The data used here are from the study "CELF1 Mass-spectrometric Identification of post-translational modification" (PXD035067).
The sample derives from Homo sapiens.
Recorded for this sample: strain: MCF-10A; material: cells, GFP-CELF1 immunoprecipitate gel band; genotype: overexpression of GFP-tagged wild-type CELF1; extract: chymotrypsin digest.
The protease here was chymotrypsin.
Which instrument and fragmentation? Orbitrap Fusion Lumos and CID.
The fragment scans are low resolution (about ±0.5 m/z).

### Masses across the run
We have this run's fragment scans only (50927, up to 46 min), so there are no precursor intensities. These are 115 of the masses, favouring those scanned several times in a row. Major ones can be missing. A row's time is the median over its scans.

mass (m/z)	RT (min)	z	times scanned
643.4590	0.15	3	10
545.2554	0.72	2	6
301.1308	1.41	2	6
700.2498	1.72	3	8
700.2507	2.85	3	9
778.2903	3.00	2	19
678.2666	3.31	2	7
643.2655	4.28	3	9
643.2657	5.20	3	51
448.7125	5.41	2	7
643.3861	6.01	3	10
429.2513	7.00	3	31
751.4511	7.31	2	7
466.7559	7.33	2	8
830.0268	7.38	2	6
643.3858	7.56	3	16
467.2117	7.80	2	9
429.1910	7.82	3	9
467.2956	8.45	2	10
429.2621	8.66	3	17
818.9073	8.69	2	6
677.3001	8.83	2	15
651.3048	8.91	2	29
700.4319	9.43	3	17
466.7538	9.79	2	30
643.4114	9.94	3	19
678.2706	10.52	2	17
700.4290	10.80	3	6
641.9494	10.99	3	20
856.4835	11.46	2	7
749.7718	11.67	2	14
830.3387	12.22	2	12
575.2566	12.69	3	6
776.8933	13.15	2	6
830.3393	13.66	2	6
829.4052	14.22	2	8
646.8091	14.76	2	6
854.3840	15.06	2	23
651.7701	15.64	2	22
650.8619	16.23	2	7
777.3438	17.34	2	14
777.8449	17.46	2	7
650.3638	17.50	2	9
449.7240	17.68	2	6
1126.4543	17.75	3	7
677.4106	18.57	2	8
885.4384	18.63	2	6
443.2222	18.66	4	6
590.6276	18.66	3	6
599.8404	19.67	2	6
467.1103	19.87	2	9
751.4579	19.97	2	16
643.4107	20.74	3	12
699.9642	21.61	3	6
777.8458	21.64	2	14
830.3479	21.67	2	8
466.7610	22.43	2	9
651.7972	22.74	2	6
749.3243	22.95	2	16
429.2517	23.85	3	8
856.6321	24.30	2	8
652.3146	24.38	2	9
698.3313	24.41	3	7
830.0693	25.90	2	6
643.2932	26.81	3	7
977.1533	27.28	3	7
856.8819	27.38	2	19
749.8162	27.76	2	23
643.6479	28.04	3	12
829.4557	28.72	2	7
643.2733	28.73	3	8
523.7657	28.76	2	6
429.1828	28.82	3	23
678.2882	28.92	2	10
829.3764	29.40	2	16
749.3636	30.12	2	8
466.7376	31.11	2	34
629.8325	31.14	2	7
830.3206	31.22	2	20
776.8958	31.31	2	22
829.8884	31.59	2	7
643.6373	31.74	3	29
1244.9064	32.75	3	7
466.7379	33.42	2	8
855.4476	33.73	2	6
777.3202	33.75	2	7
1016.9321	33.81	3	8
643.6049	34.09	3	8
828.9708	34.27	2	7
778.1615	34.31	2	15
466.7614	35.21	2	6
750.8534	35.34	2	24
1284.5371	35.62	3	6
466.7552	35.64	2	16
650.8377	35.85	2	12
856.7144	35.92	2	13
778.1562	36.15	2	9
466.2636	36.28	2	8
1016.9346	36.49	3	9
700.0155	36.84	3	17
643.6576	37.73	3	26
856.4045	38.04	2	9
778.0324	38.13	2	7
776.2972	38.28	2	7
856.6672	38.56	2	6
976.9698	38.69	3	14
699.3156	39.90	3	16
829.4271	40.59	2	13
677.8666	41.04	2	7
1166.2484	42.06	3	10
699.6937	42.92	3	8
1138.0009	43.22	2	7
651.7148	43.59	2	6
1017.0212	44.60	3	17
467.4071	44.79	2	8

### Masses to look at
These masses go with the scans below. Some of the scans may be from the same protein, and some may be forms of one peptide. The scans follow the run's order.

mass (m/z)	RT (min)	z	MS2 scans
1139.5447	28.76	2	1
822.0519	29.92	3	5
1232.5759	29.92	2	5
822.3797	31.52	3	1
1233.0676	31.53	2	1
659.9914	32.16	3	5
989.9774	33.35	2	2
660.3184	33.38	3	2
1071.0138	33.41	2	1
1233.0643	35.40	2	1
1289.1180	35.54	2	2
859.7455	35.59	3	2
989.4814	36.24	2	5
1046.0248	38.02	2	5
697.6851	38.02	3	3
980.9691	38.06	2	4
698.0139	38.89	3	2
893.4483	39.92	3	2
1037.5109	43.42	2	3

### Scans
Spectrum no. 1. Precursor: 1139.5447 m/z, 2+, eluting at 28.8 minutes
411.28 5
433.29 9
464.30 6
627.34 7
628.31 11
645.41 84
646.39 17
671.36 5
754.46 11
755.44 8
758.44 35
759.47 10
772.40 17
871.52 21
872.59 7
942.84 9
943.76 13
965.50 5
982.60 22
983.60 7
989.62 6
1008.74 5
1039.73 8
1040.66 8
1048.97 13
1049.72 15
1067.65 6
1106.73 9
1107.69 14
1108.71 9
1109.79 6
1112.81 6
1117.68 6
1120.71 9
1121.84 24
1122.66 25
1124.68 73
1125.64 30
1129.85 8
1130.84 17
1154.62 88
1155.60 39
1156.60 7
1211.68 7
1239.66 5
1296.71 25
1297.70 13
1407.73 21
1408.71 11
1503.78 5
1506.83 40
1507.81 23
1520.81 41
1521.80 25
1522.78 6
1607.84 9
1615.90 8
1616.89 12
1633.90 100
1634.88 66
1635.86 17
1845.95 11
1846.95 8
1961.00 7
Interpretation: HYQQNTPIGDGPVLLPDNHY (prob. 99%)
From: Green fluorescent protein (GFP, P42212, Aequorea victoria)
Fragment annotation: b15 at 1633.90; b10 at 1154.62; y5 at 645.41; y10 at 1124.68; b15 isotope at 1634.88; b14 at 1520.81; y14 at 1506.83; b10 isotope at 1155.60; y6 at 758.44; y10 isotope at 1125.64; y12 at 1296.71; b14 isotope at 1521.80; y14 isotope at 1507.81; b8 at 982.60; b13 at 1407.73; y7 at 871.52; y5 isotope at 646.39; b6 at 772.40; p-H2O 2+ at 1130.84; y10-NH3 at 1107.69; y12 isotope at 1297.70; b15-NH3 at 1616.89; b13 isotope at 1408.71; y5-NH3 at 628.31; b17 at 1845.95; y6 isotope at 759.47; y10-NH3 isotope at 1108.71; y3 at 433.29; y10-H2O at 1106.73; y15 at 1607.84; b17 isotope at 1846.95; b9 at 1039.73; b15-H2O at 1615.90; y18-NH3 at 1961.00; y5-H2O at 627.34; b11 at 1211.68; y7 isotope at 872.59; b8 isotope at 983.60; y9 at 1067.65; y18 2+ at 989.62; b3-H2O at 411.28; y11 at 1239.66; b5 at 671.36; b8-NH3 at 965.50; b14-NH3 at 1503.78

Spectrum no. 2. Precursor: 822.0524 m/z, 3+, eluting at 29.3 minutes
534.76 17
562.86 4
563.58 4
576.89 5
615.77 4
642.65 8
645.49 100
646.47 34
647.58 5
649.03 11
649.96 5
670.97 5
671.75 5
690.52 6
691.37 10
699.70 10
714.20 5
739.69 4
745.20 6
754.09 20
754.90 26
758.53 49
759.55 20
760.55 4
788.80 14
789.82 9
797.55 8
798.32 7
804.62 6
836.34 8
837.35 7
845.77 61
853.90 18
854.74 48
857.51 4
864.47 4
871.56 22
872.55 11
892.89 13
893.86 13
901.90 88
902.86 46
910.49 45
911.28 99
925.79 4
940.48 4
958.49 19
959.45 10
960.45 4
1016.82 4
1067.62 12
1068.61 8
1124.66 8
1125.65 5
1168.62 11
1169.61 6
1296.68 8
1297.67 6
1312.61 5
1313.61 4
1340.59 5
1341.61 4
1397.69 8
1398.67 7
Compared with scan 1, the neutral mass is about 186.06 Da heavier. Recurring here: scan 1's y5, y6, y7, y9, y10 and y12. Shifted by that mass: scan 1's b5 to 857.51 (b7 here), b6 to 958.49 (b8 here), b8 to 1168.62 (b10 here), b10 to 1340.59 (b12 here), b11 to 1397.69 (b13 here).
Interpretation: ADHYQQNTPIGDGPVLLPDNHY (prob. 99%)
From: Green fluorescent protein (GFP, P42212, Aequorea victoria)
Fragment annotation: y5 at 645.49; y6 at 758.53; b17 2+ at 910.49; y5 isotope at 646.47; y7 at 871.56; y6 isotope at 759.55; y14 2+ at 754.09; b8 at 958.49; b16 2+ at 853.90; y9 at 1067.62; y7 isotope at 872.55; y12 2+ at 649.03; b10 at 1168.62; b13 2+ at 699.70; b8 isotope at 959.45; y9 isotope at 1068.61; b15 2+ at 797.55; y10 at 1124.66; b13 at 1397.69; y12 at 1296.68; b13 isotope at 1398.67; b10 isotope at 1169.61; y15 2+ at 804.62; y12 isotope at 1297.67; y10 isotope at 1125.65; b12 at 1340.59; b12 2+ at 670.97; b7 at 857.51; y10 2+ at 562.86; y17 2+ at 925.79; b8-H2O at 940.48; b19 2+ at 1016.82; b12 isotope at 1341.61

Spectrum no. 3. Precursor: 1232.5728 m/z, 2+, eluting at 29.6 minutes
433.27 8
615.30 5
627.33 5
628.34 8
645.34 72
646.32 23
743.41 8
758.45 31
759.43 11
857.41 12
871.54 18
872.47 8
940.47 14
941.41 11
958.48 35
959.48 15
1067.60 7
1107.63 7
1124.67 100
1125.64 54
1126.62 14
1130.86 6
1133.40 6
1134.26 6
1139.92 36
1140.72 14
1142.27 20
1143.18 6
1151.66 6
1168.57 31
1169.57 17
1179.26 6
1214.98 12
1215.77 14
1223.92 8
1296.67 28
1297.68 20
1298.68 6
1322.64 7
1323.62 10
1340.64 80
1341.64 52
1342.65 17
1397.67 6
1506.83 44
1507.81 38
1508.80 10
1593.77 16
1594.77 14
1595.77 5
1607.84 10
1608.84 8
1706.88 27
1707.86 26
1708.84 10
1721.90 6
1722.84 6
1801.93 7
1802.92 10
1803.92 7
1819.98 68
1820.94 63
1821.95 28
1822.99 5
Same neutral mass as scan 2, at another charge and at about the same time. Shared peaks include that scan's b12, b13, y5, y6, y7, y9, y10 and y12.
Interpretation: ADHYQQNTPIGDGPVLLPDNHY (prob. 99%)
From: Green fluorescent protein (GFP, P42212, Aequorea victoria)
Fragment annotation: y10 at 1124.67; b12 at 1340.64; y5 at 645.34; b17 at 1819.98; b17 isotope at 1820.94; y10 isotope at 1125.64; b12 isotope at 1341.64; y14 at 1506.83; y14 isotope at 1507.81; y20 2+ at 1139.92; b8 at 958.48; b10 at 1168.57; y6 at 758.45; y12 at 1296.67; b16 at 1706.88; b16 isotope at 1707.86; y5 isotope at 646.32; y12 isotope at 1297.68; b21 2+ at 1142.27; y7 at 871.54; b10 isotope at 1169.57; b15 at 1593.77; b8 isotope at 959.48; b8-H2O at 940.47; b15 isotope at 1594.77; b7 at 857.41; y6 isotope at 759.43; b17-NH3 at 1802.92; b12-NH3 at 1323.62; y15 at 1607.84; y3 at 433.27; y7 isotope at 872.47; b6 at 743.41; y15 isotope at 1608.84; y5-NH3 at 628.34; b17-NH3 isotope at 1803.92; y9 at 1067.60; b12-H2O at 1322.64; b17-H2O at 1801.93; y10-NH3 at 1107.63; y20-H2O 2+ at 1130.86; b10-NH3 at 1151.66; y16 isotope at 1722.84; b13 at 1397.67; y16 at 1721.90; b5 at 615.30; y5-H2O at 627.33

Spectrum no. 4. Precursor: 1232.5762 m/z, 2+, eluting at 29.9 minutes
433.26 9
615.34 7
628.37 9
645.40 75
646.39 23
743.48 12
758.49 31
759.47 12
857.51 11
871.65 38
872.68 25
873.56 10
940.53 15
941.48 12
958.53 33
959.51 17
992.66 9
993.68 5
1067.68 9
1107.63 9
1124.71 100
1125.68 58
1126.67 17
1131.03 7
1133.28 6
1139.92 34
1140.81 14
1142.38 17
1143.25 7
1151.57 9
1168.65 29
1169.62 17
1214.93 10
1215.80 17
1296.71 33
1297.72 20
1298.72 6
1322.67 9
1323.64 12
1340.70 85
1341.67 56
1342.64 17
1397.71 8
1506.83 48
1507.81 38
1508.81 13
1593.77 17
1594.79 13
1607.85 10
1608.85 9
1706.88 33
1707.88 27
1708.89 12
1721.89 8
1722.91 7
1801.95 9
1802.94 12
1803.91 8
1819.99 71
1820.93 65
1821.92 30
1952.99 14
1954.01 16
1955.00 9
Same neutral mass as scan 2, at another charge. The peaks in common include that scan's b12, b13, y5, y6, y7, y9, y10 and y12.
Interpretation: ADHYQQNTPIGDGPVLLPDNHY (prob. 99%)
From: Green fluorescent protein (GFP, P42212, Aequorea victoria)
Fragment annotation: y10 at 1124.71; b12 at 1340.70; y5 at 645.40; b17 at 1819.99; b17 isotope at 1820.93; y10 isotope at 1125.68; b12 isotope at 1341.67; y14 at 1506.83; y14 isotope at 1507.81; y7 at 871.65; y20 2+ at 1139.92; y12 at 1296.71; b8 at 958.53; b16 at 1706.88; y6 at 758.49; b10 at 1168.65; b16 isotope at 1707.88; y7 isotope at 872.68; y5 isotope at 646.39; y12 isotope at 1297.72; b15 at 1593.77; b10 isotope at 1169.62; b21 2+ at 1142.38; b8 isotope at 959.51; b8-H2O at 940.53; b15 isotope at 1594.79; b12-NH3 at 1323.64; b6 at 743.48; b17-NH3 at 1802.94; y6 isotope at 759.47; b7 at 857.51; y15 at 1607.85; y9 at 1067.68; y5-NH3 at 628.37; y10-NH3 at 1107.63; y15 isotope at 1608.85; y3 at 433.26; b12-H2O at 1322.67; b10-NH3 at 1151.57; b17-H2O at 1801.95; b17-NH3 isotope at 1803.91; y16 at 1721.89; b13 at 1397.71; y16 isotope at 1722.91; b5 at 615.34; b21-H2O 2+ at 1133.28

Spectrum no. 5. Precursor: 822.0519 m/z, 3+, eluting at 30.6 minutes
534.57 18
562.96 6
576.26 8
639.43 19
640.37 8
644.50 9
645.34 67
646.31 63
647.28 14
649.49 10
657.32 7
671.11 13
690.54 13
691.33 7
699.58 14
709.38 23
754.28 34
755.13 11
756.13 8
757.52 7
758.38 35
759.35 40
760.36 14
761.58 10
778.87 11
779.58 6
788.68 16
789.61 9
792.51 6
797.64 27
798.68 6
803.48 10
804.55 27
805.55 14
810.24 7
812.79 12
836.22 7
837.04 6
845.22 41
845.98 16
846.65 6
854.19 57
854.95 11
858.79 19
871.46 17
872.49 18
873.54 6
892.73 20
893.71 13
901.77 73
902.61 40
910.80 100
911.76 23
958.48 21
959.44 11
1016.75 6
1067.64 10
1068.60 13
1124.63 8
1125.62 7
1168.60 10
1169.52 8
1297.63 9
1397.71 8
The same precursor as scan 2. Shared peaks include scan 2's y5, y6, y7, y9, y10, y10 2+, y14 2+ and y15 2+.
Interpretation: ADHYQQNTPIGDGPVLLPDNHY (prob. 90%)
From: Green fluorescent protein (GFP, P42212, Aequorea victoria)
Fragment annotation: b17 2+ at 910.80; b17-H2O 2+ at 901.77; y5 at 645.34; b16 2+ at 854.19; b16-H2O 2+ at 845.22; y6 at 758.38; y14 2+ at 754.28; b15 2+ at 797.64; y15 2+ at 804.55; b8 at 958.48; y9 2+ at 534.57; y7 at 871.46; b13 2+ at 699.58; b13-H2O 2+ at 690.54; b12 2+ at 671.11; b8 isotope at 959.44; y9 at 1067.64; b10 at 1168.60; b10 isotope at 1169.52; y10 at 1124.63; b13 at 1397.71; b19 2+ at 1016.75; y10 2+ at 562.96

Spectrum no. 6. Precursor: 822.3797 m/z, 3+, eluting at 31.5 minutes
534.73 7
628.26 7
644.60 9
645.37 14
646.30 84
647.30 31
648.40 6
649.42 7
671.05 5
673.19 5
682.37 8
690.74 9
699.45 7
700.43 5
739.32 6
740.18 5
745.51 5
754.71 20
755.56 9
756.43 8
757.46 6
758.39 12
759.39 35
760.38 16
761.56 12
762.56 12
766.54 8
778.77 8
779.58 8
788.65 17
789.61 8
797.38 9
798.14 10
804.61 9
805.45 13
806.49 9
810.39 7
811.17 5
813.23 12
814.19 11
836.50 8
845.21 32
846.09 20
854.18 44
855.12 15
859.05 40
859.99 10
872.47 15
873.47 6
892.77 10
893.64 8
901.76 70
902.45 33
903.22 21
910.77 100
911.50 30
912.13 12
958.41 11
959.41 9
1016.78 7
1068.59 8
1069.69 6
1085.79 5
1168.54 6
Relative to scan 2, the neutral mass is about 0.98 Da heavier. Shared peaks include scan 2's b10, b12 2+, b13 2+, b15 2+, b16 2+, b17 2+, b19 2+ and y12 2+.
Interpretation: ADHYQQNTPIGDGPVLLPDN(deam)HY (prob. 80%)
From: Green fluorescent protein (GFP, P42212, Aequorea victoria), if the peptide is right
Fragment annotation: b17 2+ at 910.77; y5 at 646.30; b17-H2O 2+ at 901.76; b16 2+ at 854.18; y6 at 759.39; b16-H2O 2+ at 845.21; y5 isotope at 647.30; b15-H2O 2+ at 788.65; y6 isotope at 760.38; y7 at 872.47; b8 at 958.41; b15 2+ at 797.38; y9 at 1068.59; b13 2+ at 699.45; y12 2+ at 649.42; y5-H2O at 628.26; b19 2+ at 1016.78; b10 at 1168.54; y7 isotope at 873.47; y9 isotope at 1069.69; b12 2+ at 671.05

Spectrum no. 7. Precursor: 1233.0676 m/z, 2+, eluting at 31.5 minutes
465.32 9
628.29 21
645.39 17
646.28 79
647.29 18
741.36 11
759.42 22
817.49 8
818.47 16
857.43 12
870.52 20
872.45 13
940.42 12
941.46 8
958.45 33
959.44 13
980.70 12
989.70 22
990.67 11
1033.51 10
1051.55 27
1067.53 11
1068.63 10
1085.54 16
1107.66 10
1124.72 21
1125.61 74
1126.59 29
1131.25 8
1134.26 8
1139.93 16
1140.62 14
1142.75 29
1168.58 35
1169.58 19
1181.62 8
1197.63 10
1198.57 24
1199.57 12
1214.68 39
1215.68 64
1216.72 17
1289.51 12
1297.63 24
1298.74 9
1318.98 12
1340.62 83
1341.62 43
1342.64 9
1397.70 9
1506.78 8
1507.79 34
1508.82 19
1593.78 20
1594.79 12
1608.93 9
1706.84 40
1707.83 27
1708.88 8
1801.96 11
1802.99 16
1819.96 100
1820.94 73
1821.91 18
Against scan 4, the neutral mass is about 0.98 Da heavier. Recurring here: that scan's b8, b10, b12, b13, b15, b16, b17 and b21 2+.
Interpretation: ADHYQQNTPIGDGPVLLPDN(deam)HY (prob. 90%)
From: Green fluorescent protein (GFP, P42212, Aequorea victoria)
Fragment annotation: b17 at 1819.96; b12 at 1340.62; y5 at 646.28; y10 at 1125.61; b17 isotope at 1820.94; b12 isotope at 1341.62; b16 at 1706.84; b10 at 1168.58; y14 at 1507.79; b8 at 958.45; b21 2+ at 1142.75; y10 isotope at 1126.59; y9-NH3 at 1051.55; b16 isotope at 1707.83; y12 at 1297.63; y6 at 759.42; y5-H2O at 628.29; b15 at 1593.78; y14 isotope at 1508.82; b10 isotope at 1169.58; y5 isotope at 647.29; b17-NH3 at 1802.99; a10 at 1140.62; b8 isotope at 959.44; y7 at 872.45; b7 at 857.43; b15 isotope at 1594.79; b8-H2O at 940.42; y6-H2O at 741.36; b17-H2O at 1801.96; y21 2+ or a11 at 1197.63; y9 at 1068.63; y10-H2O at 1107.66; y12 isotope at 1298.74; b13 at 1397.70; y15 at 1608.93; y20-H2O 2+ at 1131.25

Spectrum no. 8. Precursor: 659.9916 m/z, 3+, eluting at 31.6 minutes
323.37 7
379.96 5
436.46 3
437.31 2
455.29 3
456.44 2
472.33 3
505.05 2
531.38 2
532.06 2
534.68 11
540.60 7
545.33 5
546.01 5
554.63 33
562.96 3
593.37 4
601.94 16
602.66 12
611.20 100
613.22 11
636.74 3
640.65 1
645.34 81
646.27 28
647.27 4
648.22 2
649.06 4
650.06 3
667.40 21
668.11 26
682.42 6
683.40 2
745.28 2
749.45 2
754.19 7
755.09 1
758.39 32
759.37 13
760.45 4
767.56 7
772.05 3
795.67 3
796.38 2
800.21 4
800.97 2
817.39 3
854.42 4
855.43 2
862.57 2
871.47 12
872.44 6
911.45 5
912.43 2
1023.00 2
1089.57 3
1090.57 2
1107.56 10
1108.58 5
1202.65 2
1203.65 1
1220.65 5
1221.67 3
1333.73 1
Compared with scan 1, this peptide measures about 300.12 Da lighter. Recurring here: scan 1's y5, y6 and y7. Moved by the same mass: scan 1's b6 to 472.33 (b4 here), b8 to 682.42 (b6 here), b11 to 911.45 (b9 here), b13 to 1107.56 (b11 here), b14 to 1220.65 (b12 here).
Interpretation: QQNTPIGDGPVLLPDNHY (prob. 90%)
From: Green fluorescent protein (GFP, P42212, Aequorea victoria)
Fragment annotation: b12 2+ at 611.20; y5 at 645.34; b11 2+ at 554.63; y6 at 758.39; y5 isotope at 646.27; b13 2+ at 667.40; b12-H2O 2+ at 601.94; y6 isotope at 759.37; y7 at 871.47; y9 2+ at 534.68; b11 at 1107.56; y5 2+ at 323.37; y7 isotope at 872.44; b6 at 682.42; b11-H2O 2+ at 545.33; b9 at 911.45; b12 at 1220.65; b11 isotope at 1108.58; y12 2+ at 649.06; b4 at 472.33; b11-H2O at 1089.57; y10 2+ at 562.96; b4-NH3 at 455.29; b9 isotope at 912.43; b6 isotope at 683.40; b13 at 1333.73

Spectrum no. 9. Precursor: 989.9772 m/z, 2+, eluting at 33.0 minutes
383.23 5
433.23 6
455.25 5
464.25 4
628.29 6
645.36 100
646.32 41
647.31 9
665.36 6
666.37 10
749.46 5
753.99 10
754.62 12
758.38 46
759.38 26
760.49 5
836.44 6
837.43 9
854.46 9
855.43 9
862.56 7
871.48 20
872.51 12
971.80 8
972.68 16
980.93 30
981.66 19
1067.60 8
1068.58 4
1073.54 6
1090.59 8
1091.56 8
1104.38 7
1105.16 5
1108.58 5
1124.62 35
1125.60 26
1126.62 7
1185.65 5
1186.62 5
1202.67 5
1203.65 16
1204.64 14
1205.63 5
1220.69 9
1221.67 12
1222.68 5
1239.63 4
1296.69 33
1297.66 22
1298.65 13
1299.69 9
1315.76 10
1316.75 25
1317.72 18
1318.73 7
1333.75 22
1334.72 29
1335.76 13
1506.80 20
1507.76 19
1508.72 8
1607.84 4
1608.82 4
Against scan 8, this peptide measures about 0.99 Da heavier. Shared peaks include scan 8's y5, y6 and y7.
Interpretation: QQN(deam)TPIGDGPVLLPDNHY (prob. 55%); else Q(deam)QNTPIGDGPVLLPDNHY (prob. 20%); else QQ(deam)NTPIGDGPVLLPDNHY (prob. 15%)
The site of the modification is ambiguous.
From: Green fluorescent protein (GFP, P42212, Aequorea victoria)
Fragment annotation (top candidate): y5 at 645.36; y6 at 758.38; y5 isotope at 646.32; y10 at 1124.62; y12 at 1296.69; p-H2O 2+ at 980.93; b13 at 1334.72; y10 isotope at 1125.60; y6 isotope at 759.38; b13-H2O at 1316.75; y12 isotope at 1297.66; y14 at 1506.80; y7 at 871.48; y14 isotope at 1507.76; b12-H2O at 1203.65; b13 isotope at 1335.76; b12 at 1221.67; y7 isotope at 872.51; y14 2+ at 753.99; b6-NH3 at 666.37; y7-NH3 at 854.46; b8 at 855.43; b8-H2O at 837.43; b11-NH3 at 1091.56; y9 at 1067.60; b11-H2O at 1090.59; y3 at 433.23; y5-NH3 at 628.29; b6-H2O at 665.36; b4-H2O at 455.25; b11 at 1108.58; y15 isotope at 1608.82; y15 at 1607.84; y9 isotope at 1068.58; y11 at 1239.63

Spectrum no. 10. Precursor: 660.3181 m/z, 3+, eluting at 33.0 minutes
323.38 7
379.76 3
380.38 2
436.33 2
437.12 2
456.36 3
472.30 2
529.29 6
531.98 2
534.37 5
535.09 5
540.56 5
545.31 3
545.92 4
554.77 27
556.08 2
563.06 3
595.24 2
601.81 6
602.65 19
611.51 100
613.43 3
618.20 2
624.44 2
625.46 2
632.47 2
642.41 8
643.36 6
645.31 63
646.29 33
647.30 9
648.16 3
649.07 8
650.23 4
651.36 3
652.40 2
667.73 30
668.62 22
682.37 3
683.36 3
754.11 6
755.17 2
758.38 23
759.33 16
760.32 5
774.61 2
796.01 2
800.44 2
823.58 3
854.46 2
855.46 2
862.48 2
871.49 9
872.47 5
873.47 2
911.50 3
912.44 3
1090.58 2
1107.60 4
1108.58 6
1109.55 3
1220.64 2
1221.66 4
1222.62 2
Interpretation: QQN(deam)TPIGDGPVLLPDNHY (prob. 45%); else Q(deam)QNTPIGDGPVLLPDNHY (prob. 30%); else QQ(deam)NTPIGDGPVLLPDNHY (prob. 10%)
The site of the modification is ambiguous.
From: Green fluorescent protein (GFP, P42212, Aequorea victoria)
Fragment annotation (top candidate): b12 2+ at 611.51; y5 at 645.31; y5 isotope at 646.29; b13 2+ at 667.73; b11 2+ at 554.77; y6 at 758.38; b12-H2O 2+ at 602.65; y7 at 871.49; y12 2+ at 649.07; y14 2+ at 754.11; b11 at 1108.58; y7 isotope at 872.47; y9 2+ at 534.37; b12 at 1221.66; y10-NH3 at 1107.60; b6 at 683.36; y10 2+ at 563.06; b9 at 912.44; b11 isotope at 1109.55; y6 2+ at 379.76; b8 at 855.46; b11-H2O at 1090.58; y7-NH3 at 854.46

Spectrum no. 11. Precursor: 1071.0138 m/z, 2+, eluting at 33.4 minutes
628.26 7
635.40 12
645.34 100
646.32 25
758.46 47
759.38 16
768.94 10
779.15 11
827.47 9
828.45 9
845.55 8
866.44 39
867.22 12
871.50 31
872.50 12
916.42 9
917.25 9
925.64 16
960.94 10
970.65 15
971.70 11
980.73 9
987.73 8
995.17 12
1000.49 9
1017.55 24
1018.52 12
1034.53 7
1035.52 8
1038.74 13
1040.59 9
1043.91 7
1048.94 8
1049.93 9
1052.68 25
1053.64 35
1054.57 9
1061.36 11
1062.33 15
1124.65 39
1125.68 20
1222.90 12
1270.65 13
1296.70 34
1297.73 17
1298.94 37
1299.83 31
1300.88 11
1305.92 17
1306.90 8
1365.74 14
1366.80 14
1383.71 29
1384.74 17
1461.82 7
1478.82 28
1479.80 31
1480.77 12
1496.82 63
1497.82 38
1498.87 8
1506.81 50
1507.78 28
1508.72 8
Compared with scan 1, this peptide measures about 137.06 Da lighter. Shared peaks include scan 1's y5, y6, y7, y10, y12 and y14. Shifted by that mass: scan 1's b6 to 635.40 (b5 here), b8 to 845.55 (b7 here), b10 to 1017.55 (b9 here), b13 to 1270.65 (b12 here), b14 to 1383.71 (b13 here).
Interpretation: YQQNTPIGDGPVLLPDNHY (prob. 99%)
From: Green fluorescent protein (GFP, P42212, Aequorea victoria)
Fragment annotation: y5 at 645.34; b14 at 1496.82; y14 at 1506.81; y6 at 758.46; y10 at 1124.65; b14 isotope at 1497.82; y12 at 1296.70; y7 at 871.50; b14-NH3 at 1479.80; b13 at 1383.71; y14 isotope at 1507.78; b14-H2O at 1478.82; y5 isotope at 646.32; b9 at 1017.55; y10 isotope at 1125.68; y12 isotope at 1297.73; b13 isotope at 1384.74; y6 isotope at 759.38; y17 2+ at 925.64; y8 at 970.65; p-H2O 2+ at 1062.33; b13-NH3 at 1366.80; b13-H2O at 1365.74; b12 at 1270.65; b5 at 635.40; b9 isotope at 1018.52; y7 isotope at 872.50; b14-NH3 isotope at 1480.77; y8 isotope at 971.70; b7-NH3 at 828.45; b18 2+ or y18-H2O 2+ at 980.73; b7-H2O at 827.47; b9-NH3 at 1000.49; b7 at 845.55; y5-NH3 at 628.26

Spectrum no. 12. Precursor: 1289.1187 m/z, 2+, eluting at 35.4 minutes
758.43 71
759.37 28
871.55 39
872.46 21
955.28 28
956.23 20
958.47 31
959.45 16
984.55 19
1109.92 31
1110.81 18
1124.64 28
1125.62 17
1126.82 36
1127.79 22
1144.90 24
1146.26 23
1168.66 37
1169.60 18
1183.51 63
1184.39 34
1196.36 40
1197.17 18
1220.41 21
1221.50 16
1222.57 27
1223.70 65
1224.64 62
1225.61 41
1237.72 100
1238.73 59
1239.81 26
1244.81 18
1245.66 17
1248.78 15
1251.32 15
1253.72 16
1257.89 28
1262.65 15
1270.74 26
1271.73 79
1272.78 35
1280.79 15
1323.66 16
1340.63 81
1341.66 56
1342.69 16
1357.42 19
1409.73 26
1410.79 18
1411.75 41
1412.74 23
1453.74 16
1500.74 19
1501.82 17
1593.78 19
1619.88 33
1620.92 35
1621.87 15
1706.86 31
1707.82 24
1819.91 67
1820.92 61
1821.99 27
Relative to scan 4, this peptide measures about 113.09 Da heavier. Recurring here: scan 4's b8, b10, b12, b15, b16 and b17. Shifted by that mass: that scan's y5 to 758.43 (y6 here), y6 to 871.55 (y7 here), y7 to 984.55 (y8 here), y10 to 1237.72 (y11 here), y12 to 1409.73 (y13 here).
Interpretation: ADHYQQNTPIGDGPVLLPDNHYL (prob. 99%)
From: Green fluorescent protein (GFP, P42212, Aequorea victoria)
Fragment annotation: y11 at 1237.72; b12 at 1340.63; y6 at 758.43; b17 at 1819.91; b22 2+ at 1223.70; b17 isotope at 1820.92; y11 isotope at 1238.73; b12 isotope at 1341.66; y21 2+ at 1196.36; y7 at 871.55; b10 at 1168.66; y15 isotope at 1620.92; y15 at 1619.88; b8 at 958.47; b16 at 1706.86; y6 isotope at 759.37; y13 at 1409.73; b16 isotope at 1707.82; y7 isotope at 872.46; y8 at 984.55; b15 at 1593.78; y22-H2O 2+ at 1244.81; y13 isotope at 1410.79; b10 isotope at 1169.60; y22 2+ at 1253.72; b12-NH3 at 1323.66; b8 isotope at 959.45

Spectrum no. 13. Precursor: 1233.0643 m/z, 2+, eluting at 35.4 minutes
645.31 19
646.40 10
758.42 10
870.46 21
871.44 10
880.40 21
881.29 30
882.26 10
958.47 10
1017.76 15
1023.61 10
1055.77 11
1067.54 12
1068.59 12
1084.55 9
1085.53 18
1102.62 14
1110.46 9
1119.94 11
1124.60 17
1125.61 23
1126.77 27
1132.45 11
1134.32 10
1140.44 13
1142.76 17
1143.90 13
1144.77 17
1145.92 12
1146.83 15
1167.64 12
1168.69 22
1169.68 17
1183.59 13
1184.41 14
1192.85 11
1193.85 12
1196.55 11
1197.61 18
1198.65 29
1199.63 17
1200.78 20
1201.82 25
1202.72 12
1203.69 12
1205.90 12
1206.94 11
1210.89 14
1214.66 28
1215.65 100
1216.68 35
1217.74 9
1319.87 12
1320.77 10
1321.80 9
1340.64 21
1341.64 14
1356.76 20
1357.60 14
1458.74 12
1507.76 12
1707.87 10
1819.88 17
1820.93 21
Interpretation: none found

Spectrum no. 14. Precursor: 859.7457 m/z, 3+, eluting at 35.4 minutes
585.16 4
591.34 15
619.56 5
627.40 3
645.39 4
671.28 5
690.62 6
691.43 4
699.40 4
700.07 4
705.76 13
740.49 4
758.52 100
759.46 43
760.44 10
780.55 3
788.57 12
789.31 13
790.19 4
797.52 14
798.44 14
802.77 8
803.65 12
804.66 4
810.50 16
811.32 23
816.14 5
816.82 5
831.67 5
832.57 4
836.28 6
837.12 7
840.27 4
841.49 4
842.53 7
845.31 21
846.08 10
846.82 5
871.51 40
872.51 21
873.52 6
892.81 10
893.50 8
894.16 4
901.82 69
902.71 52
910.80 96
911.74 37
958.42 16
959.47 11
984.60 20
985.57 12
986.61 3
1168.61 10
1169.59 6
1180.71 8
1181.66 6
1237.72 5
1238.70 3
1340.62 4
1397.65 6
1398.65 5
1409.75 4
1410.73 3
Same neutral mass as scan 12, in a different charge state and at about the same time. Shared peaks include that scan's b8, b10, b12, y6, y7, y8, y11 and y13.
Interpretation: ADHYQQNTPIGDGPVLLPDNHYL (prob. 90%)
From: Green fluorescent protein (GFP, P42212, Aequorea victoria)
Fragment annotation: y6 at 758.52; b17 2+ at 910.80; y6 isotope at 759.46; y7 at 871.51; y7 isotope at 872.51; y8 at 984.60; b8 at 958.42; y15 2+ at 810.50; b15 2+ at 797.52; y13 2+ at 705.76; y8 isotope at 985.57; b15-H2O 2+ at 788.57; b8 isotope at 959.47; b10 at 1168.61; y10 at 1180.71; b13 at 1397.65; b10 isotope at 1169.59; y10 isotope at 1181.66; y11 2+ at 619.56; b13 isotope at 1398.65; y11 at 1237.72; y13 at 1409.75; b12 at 1340.62; b13 2+ at 699.40; y6-H2O at 740.49; y11 isotope at 1238.70; y13 isotope at 1410.73

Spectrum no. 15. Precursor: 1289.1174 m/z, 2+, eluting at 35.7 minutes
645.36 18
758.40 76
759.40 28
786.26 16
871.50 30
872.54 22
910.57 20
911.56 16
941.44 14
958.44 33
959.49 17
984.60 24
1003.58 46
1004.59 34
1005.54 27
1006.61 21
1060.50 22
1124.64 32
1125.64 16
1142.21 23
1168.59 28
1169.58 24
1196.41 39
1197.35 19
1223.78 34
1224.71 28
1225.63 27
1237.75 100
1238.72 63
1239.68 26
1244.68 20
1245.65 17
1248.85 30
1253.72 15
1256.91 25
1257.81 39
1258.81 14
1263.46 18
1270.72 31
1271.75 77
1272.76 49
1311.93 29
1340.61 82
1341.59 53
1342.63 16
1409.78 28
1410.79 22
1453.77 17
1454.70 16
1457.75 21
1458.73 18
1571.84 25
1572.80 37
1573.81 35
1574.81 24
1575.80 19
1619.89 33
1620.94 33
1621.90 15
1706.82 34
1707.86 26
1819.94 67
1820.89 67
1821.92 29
The same precursor as scan 12 and at about the same time. The peaks in common include scan 12's y6, y7, y8, y11, y13, y15, y21 2+ and y22 2+.
Interpretation: ADHYQQNTPIGDGPVLLPDNHYL (prob. 99%)
From: Green fluorescent protein (GFP, P42212, Aequorea victoria)
Fragment annotation: y11 at 1237.75; b12 at 1340.61; y6 at 758.40; b17 isotope at 1820.89; b17 at 1819.94; y11 isotope at 1238.72; b12 isotope at 1341.59; y21 2+ at 1196.41; b22 2+ at 1223.78; b16 at 1706.82; y15 isotope at 1620.94; b8 at 958.44; y15 at 1619.89; y7 at 871.50; y13 at 1409.78; y6 isotope at 759.40; b10 at 1168.59; b11 at 1225.63; b16 isotope at 1707.86; b10 isotope at 1169.58; y8 at 984.60; b21 2+ at 1142.21; y13 isotope at 1410.79; b17 2+ at 910.57; y22-H2O 2+ at 1244.68; b8 isotope at 959.49; y22 2+ at 1253.72; b8-NH3 at 941.44

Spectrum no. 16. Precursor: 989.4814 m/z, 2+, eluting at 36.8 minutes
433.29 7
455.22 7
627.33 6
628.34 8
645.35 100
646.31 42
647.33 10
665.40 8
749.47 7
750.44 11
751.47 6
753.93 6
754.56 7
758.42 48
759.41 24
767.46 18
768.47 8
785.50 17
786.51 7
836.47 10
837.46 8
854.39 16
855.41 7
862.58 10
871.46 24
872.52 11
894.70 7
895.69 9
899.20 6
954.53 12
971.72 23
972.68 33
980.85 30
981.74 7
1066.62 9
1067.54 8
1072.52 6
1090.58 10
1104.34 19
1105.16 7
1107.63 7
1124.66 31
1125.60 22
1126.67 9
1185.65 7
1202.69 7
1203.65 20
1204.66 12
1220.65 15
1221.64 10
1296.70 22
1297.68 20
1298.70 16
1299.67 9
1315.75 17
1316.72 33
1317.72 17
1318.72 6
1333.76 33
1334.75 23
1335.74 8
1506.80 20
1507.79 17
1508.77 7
The same neutral mass as scan 8, in a different charge state, but 5 min later. The peaks in common include that scan's b12, b13, y5, y6 and y7.
Interpretation: QQNTPIGDGPVLLPDNHY (prob. 99%)
From: Green fluorescent protein (GFP, P42212, Aequorea victoria)
Fragment annotation: y5 at 645.35; y6 at 758.42; y5 isotope at 646.31; b13-NH3 at 1316.72; b13 at 1333.76; y10 at 1124.66; p-H2O 2+ at 980.85; y7 at 871.46; y6 isotope at 759.41; b13 isotope at 1334.75; y12 at 1296.70; y10 isotope at 1125.60; b12-NH3 at 1203.65; y12 isotope at 1297.68; y14 at 1506.80; b13-NH3 isotope at 1317.72; y14 isotope at 1507.79; b13-H2O at 1315.75; b8 at 854.39; b12 at 1220.65; b12-NH3 isotope at 1204.66; y7 isotope at 872.52; b8-H2O at 836.47; b11-NH3 at 1090.58; b6-NH3 at 665.40; y5-NH3 at 628.34; b4-NH3 at 455.22; b12-H2O at 1202.69; b8 isotope at 855.41; y3 at 433.29; b17 2+ at 899.20; y14 2+ at 753.93; y5-H2O at 627.33

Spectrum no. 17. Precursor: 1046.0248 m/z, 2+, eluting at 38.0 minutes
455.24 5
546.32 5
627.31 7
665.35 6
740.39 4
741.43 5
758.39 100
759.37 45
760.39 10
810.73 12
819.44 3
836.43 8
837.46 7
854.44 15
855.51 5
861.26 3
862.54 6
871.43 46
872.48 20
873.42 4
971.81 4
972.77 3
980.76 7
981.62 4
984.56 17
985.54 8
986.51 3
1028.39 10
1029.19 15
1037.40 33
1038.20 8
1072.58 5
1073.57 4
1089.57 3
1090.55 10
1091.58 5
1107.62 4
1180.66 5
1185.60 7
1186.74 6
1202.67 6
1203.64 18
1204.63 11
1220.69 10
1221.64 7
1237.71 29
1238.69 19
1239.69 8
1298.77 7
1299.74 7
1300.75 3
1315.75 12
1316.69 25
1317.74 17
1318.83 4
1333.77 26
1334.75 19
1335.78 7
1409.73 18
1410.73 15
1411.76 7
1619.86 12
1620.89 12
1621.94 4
Relative to scan 8, this peptide measures about 113.08 Da heavier. Shared peaks include scan 8's b11, b12 and b13. Moved by the same mass: that scan's y5 to 758.39 (y6 here), y6 to 871.43 (y7 here), y7 to 984.56 (y8 here).
Interpretation: QQNTPIGDGPVLLPDNHYL (prob. 99%)
From: Green fluorescent protein (GFP, P42212, Aequorea victoria)
Fragment annotation: y6 at 758.39; y7 at 871.43; y6 isotope at 759.37; p-H2O 2+ at 1037.40; y11 at 1237.71; b13 at 1333.77; b13-NH3 at 1316.69; y7 isotope at 872.48; y11 isotope at 1238.69; y13 at 1409.73; b12-NH3 at 1203.64; y8 at 984.56; b13-NH3 isotope at 1317.74; b8 at 854.44; y13 isotope at 1410.73; b13-H2O at 1315.75; y15 isotope at 1620.89; y15 2+ at 810.73; y15 at 1619.86; b12-NH3 isotope at 1204.63; b12 at 1220.69; b11-NH3 at 1090.55; y8 isotope at 985.54; b8-H2O at 836.43; b12 isotope at 1221.64; b12-H2O at 1202.67; b6-NH3 at 665.35; b4-NH3 at 455.24; b8 isotope at 855.51; y10 at 1180.66; y4 at 546.32; y6-NH3 at 741.43; b11-NH3 isotope at 1091.58; b11 at 1107.62; y6-H2O at 740.39; b11-H2O at 1089.57

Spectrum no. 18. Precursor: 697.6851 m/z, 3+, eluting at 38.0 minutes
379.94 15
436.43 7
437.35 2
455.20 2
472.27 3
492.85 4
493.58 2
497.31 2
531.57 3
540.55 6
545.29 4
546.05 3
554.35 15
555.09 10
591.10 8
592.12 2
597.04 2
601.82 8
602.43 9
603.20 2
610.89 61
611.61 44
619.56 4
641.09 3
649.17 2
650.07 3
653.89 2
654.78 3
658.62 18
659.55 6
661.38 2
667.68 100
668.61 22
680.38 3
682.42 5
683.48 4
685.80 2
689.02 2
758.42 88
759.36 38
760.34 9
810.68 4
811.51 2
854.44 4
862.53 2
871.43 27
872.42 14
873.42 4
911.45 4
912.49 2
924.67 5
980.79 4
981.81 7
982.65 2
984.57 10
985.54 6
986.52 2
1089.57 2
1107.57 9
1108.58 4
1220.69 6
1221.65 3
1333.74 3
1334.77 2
The same neutral mass as scan 17, at another charge and at about the same time. Recurring here: scan 17's b11, b12, b13, y6, y7, y8 and y15 2+.
Interpretation: QQNTPIGDGPVLLPDNHYL (prob. 99%)
From: Green fluorescent protein (GFP, P42212, Aequorea victoria)
Fragment annotation: b13 2+ at 667.68; y6 at 758.42; b12 2+ at 610.89; y6 isotope at 759.36; y7 at 871.43; b13-H2O 2+ at 658.62; b11 2+ at 554.35; y6 2+ at 379.94; y7 isotope at 872.42; y8 at 984.57; b11 at 1107.57; y10 2+ at 591.10; b12-H2O 2+ at 601.82; y7 2+ at 436.43; b12 at 1220.69; y8 isotope at 985.54; b6 at 682.42; b11 isotope at 1108.58; b11-H2O 2+ at 545.29; b9 at 911.45; y8 2+ at 492.85; y15 2+ at 810.68; y11 2+ at 619.56; b12 isotope at 1221.65; b13 at 1333.74; b4 at 472.27; b4-NH3 at 455.20; b11-H2O at 1089.57; b9 isotope at 912.49; y5 at 661.38

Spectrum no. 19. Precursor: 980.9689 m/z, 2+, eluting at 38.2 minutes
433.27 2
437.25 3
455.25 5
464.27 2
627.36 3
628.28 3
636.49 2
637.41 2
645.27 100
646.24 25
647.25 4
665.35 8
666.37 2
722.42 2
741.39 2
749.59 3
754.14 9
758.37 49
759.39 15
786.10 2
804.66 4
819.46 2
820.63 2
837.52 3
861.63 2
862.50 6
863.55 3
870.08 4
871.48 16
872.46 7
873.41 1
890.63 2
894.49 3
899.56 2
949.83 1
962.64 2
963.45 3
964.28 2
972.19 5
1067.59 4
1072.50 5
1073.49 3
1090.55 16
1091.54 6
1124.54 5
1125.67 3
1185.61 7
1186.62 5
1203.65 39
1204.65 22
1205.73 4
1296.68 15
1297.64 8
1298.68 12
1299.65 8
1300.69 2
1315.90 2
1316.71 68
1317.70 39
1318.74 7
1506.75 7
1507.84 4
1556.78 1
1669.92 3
Compared with scan 16, the neutral mass is about 17.03 Da lighter. The peaks in common include that scan's y3, y5, y6, y7, y10, y12, y14 and y14 2+. Moved by the same mass: scan 16's b8 to 837.52, b12 to 1203.65, b13 to 1316.71.
Interpretation: (pyro)-QQNTPIGDGPVLLPDNHY (prob. 99%)
From: Green fluorescent protein (GFP, P42212, Aequorea victoria)
Fragment annotation: y5 at 645.27; b13 at 1316.71; y6 at 758.37; b13 isotope at 1317.70; b12 at 1203.65; y5 isotope at 646.24; b12 isotope at 1204.65; y7 at 871.48; b11 at 1090.55; y6 isotope at 759.39; y12 at 1296.68; b13-H2O at 1298.68; y14 2+ at 754.14; y12 isotope at 1297.64; b6 at 665.35; b12-H2O at 1185.61; y7 isotope at 872.46; y14 at 1506.75; b11 isotope at 1091.54; y10 at 1124.54; p-H2O 2+ at 972.19; b11-H2O at 1072.50; b4 at 455.25; y14 isotope at 1507.84; y15 2+ at 804.66; y9 at 1067.59; a10 at 963.45; y5-H2O at 627.36; y10 isotope at 1125.67; b9 at 894.49; b8 at 837.52; b4-H2O at 437.25; b6 isotope at 666.37; a6 at 637.41; y16 2+ at 861.63; y3 at 433.27; b7 at 722.42; b8-H2O at 819.46

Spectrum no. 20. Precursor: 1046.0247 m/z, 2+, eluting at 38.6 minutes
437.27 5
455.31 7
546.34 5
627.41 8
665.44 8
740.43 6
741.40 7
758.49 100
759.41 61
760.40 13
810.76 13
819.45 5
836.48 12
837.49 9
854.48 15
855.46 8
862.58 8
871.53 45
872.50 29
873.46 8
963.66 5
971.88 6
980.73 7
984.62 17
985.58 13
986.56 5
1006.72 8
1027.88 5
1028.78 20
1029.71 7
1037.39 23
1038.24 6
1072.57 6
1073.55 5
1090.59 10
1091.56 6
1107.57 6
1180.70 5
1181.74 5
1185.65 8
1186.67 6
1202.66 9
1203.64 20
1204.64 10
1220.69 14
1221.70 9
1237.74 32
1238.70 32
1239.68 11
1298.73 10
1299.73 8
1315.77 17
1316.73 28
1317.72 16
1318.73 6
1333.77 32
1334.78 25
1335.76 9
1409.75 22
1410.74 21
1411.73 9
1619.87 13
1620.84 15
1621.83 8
The same precursor as scan 17. The peaks in common include that scan's y6, y7, y8, y10, y11, y13, y15 and y15 2+.
Interpretation: QQNTPIGDGPVLLPDNHYL (prob. 99%)
From: Green fluorescent protein (GFP, P42212, Aequorea victoria)
Fragment annotation: y6 at 758.49; y6 isotope at 759.41; y7 at 871.53; y11 at 1237.74; b13 at 1333.77; y7 isotope at 872.50; b13-NH3 at 1316.73; p-H2O 2+ at 1037.39; y13 at 1409.75; y13 isotope at 1410.74; b12-NH3 at 1203.64; b13-H2O at 1315.77; y8 at 984.62; b13-NH3 isotope at 1317.72; y15 isotope at 1620.84; b8 at 854.48; b12 at 1220.69; y15 at 1619.87; y15 2+ at 810.76; y8 isotope at 985.58; b8-H2O at 836.48; b11-NH3 at 1090.59; b12-NH3 isotope at 1204.64; b12-H2O at 1202.66; b12 isotope at 1221.70; b6-NH3 at 665.44; b8 isotope at 855.46; y6-NH3 at 741.40; b4-NH3 at 455.31; b11 at 1107.57; b11-NH3 isotope at 1091.56; y6-H2O at 740.43; y4 at 546.34; y10 at 1180.70; y10 isotope at 1181.74

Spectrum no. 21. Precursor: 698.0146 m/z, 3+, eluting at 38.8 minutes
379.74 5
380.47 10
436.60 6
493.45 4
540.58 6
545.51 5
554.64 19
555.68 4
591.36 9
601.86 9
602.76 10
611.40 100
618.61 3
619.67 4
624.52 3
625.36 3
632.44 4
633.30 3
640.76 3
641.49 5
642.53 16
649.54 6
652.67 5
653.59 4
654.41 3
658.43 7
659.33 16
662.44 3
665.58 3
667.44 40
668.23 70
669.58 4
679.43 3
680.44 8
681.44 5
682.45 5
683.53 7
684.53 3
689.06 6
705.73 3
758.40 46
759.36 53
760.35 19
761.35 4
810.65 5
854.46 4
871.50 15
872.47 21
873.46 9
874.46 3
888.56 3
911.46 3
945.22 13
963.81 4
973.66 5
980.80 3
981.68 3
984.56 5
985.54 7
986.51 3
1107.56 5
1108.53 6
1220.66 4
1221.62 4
Compared with scan 18, this peptide measures about 0.99 Da heavier. The peaks in common include that scan's b6, b9, b11, b11 2+, b12, b13 2+ and y10 2+.
Interpretation: QQNTPIGDGPVLLPDN(deam)HYL (prob. 90%)
From: Green fluorescent protein (GFP, P42212, Aequorea victoria)
Fragment annotation: y6 at 759.36; b13 2+ at 667.44; y7 at 872.47; y6 isotope at 760.35; b11 2+ at 554.64; y6 2+ at 380.47; y10 2+ at 591.36; y7 isotope at 873.46; b12-H2O 2+ at 601.86; y8 at 985.54; b11 at 1107.56; b6 at 682.45; b12 at 1220.66; b9 at 911.46; y8 isotope at 986.51; y5 at 662.44

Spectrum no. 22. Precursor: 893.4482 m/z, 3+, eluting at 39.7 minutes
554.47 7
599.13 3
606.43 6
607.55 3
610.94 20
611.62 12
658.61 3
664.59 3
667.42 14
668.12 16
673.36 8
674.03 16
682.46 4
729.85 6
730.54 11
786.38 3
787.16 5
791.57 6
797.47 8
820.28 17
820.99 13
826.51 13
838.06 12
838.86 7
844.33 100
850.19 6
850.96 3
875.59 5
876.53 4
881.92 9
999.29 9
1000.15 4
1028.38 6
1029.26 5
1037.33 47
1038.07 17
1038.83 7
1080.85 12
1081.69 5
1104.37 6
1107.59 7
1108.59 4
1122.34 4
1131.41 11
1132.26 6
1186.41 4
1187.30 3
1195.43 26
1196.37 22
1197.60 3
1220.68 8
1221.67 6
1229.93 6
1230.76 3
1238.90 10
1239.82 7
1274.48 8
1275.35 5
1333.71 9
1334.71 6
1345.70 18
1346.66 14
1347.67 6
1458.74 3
Against scan 17, the neutral mass is about 587.29 Da heavier. Shared peaks include that scan's b11, b12 and b13. Moved by the same mass, divided by the ion's charge: that scan's y6 to 1345.70 (y12 here), y7 to 1458.74 (y13 here), y15 2+ to 1104.37 (y21 2+ here).
Interpretation: QQNTPIGDGPVLLPDNHYLSTQSAL (prob. 99%)
From: Green fluorescent protein (GFP, P42212, Aequorea victoria)
Fragment annotation: b19 2+ at 1037.33; b22 2+ at 1195.43; b12 2+ at 610.94; y12 at 1345.70; b13 2+ at 667.42; y12 isotope at 1346.66; b20 2+ at 1080.85; b21 2+ at 1131.41; b23 2+ at 1238.90; y19 2+ at 999.29; b13 at 1333.71; y12 2+ at 673.36; b12 at 1220.68; b11 at 1107.59; b13 isotope at 1334.71; y21 2+ at 1104.37; b12 isotope at 1221.67; y13 2+ at 729.85; y6 at 606.43; b6 at 682.46; b11 isotope at 1108.59; y14 2+ at 786.38; y13 at 1458.74

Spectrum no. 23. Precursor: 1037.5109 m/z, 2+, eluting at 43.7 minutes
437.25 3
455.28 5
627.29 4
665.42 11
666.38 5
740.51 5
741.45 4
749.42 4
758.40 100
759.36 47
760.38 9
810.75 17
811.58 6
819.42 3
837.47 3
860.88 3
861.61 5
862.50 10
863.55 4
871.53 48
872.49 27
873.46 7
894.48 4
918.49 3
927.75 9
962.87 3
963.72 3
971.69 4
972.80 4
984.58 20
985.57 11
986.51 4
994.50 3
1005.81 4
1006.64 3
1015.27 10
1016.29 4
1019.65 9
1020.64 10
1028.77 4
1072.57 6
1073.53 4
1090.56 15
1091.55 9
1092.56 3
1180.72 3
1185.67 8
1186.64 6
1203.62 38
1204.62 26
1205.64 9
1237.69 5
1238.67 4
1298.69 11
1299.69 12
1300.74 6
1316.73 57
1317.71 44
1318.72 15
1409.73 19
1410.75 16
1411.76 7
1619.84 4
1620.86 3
Compared with scan 18, the neutral mass is about 17.03 Da lighter. Recurring here: that scan's y6, y7, y8 and y15 2+. Shifted by that mass: scan 18's b4 to 455.28, b6 to 665.42, b9 to 894.48, b11 to 1090.56, b12 to 1203.62.
Interpretation: (pyro)-QQNTPIGDGPVLLPDNHYL (prob. 99%)
From: Green fluorescent protein (GFP, P42212, Aequorea victoria)
Fragment annotation: y6 at 758.40; b13 at 1316.73; y7 at 871.53; y6 isotope at 759.36; b13 isotope at 1317.71; b12 at 1203.62; y7 isotope at 872.49; b12 isotope at 1204.62; y8 at 984.58; y13 at 1409.73; y15 2+ at 810.75; y13 isotope at 1410.75; b11 at 1090.56; b13-NH3 at 1299.69; b13-H2O at 1298.69; y8 isotope at 985.57; b6 at 665.42; b11 isotope at 1091.55; b12-H2O at 1185.67; b11-H2O at 1072.57; b13-NH3 isotope at 1300.74; y11 at 1237.69; b4 at 455.28; b6 isotope at 666.38; y11 isotope at 1238.67; b9 at 894.48; y15 at 1619.84; y10 at 1180.72; b4-H2O at 437.25; b8 at 837.47; y15 isotope at 1620.86; b8-H2O at 819.42

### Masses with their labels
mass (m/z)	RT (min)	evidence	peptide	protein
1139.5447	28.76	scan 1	HYQQNTPIGDGPVLLPDNHY	GFP
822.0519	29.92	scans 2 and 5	ADHYQQNTPIGDGPVLLPDNHY	GFP
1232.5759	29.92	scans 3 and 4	ADHYQQNTPIGDGPVLLPDNHY	GFP
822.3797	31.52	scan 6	ADHYQQNTPIGDGPVLLPDN(deam)HY (uncertain)	GFP, if the peptide is right
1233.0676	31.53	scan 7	ADHYQQNTPIGDGPVLLPDN(deam)HY	GFP
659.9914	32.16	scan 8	QQNTPIGDGPVLLPDNHY	GFP
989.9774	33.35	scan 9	QQN(deam)TPIGDGPVLLPDNHY (site uncertain)	GFP
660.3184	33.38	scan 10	QQN(deam)TPIGDGPVLLPDNHY (site uncertain)	GFP
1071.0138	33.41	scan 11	YQQNTPIGDGPVLLPDNHY	GFP
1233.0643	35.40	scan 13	unassigned	-
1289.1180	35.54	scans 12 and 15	ADHYQQNTPIGDGPVLLPDNHYL	GFP
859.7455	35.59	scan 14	ADHYQQNTPIGDGPVLLPDNHYL	GFP
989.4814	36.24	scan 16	QQNTPIGDGPVLLPDNHY	GFP
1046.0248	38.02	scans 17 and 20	QQNTPIGDGPVLLPDNHYL	GFP
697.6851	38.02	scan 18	QQNTPIGDGPVLLPDNHYL	GFP
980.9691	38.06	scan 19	(pyro)-QQNTPIGDGPVLLPDNHY	GFP
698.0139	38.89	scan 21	QQNTPIGDGPVLLPDN(deam)HYL	GFP
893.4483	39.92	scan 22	QQNTPIGDGPVLLPDNHYLSTQSAL	GFP
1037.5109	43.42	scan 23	(pyro)-QQNTPIGDGPVLLPDNHYL	GFP

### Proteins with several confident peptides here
- Scans 1, 2, 3, 4, 5, 7, 8, 9, 10, 11, 12, 14, 15, 16, 17, 18, 19, 20, 21, 22 and 23: 7 peptides of Green fluorescent protein (GFP, P42212, Aequorea victoria). These scans cover residues 179-207 of its 238 residues. Scan 6 may belong here too.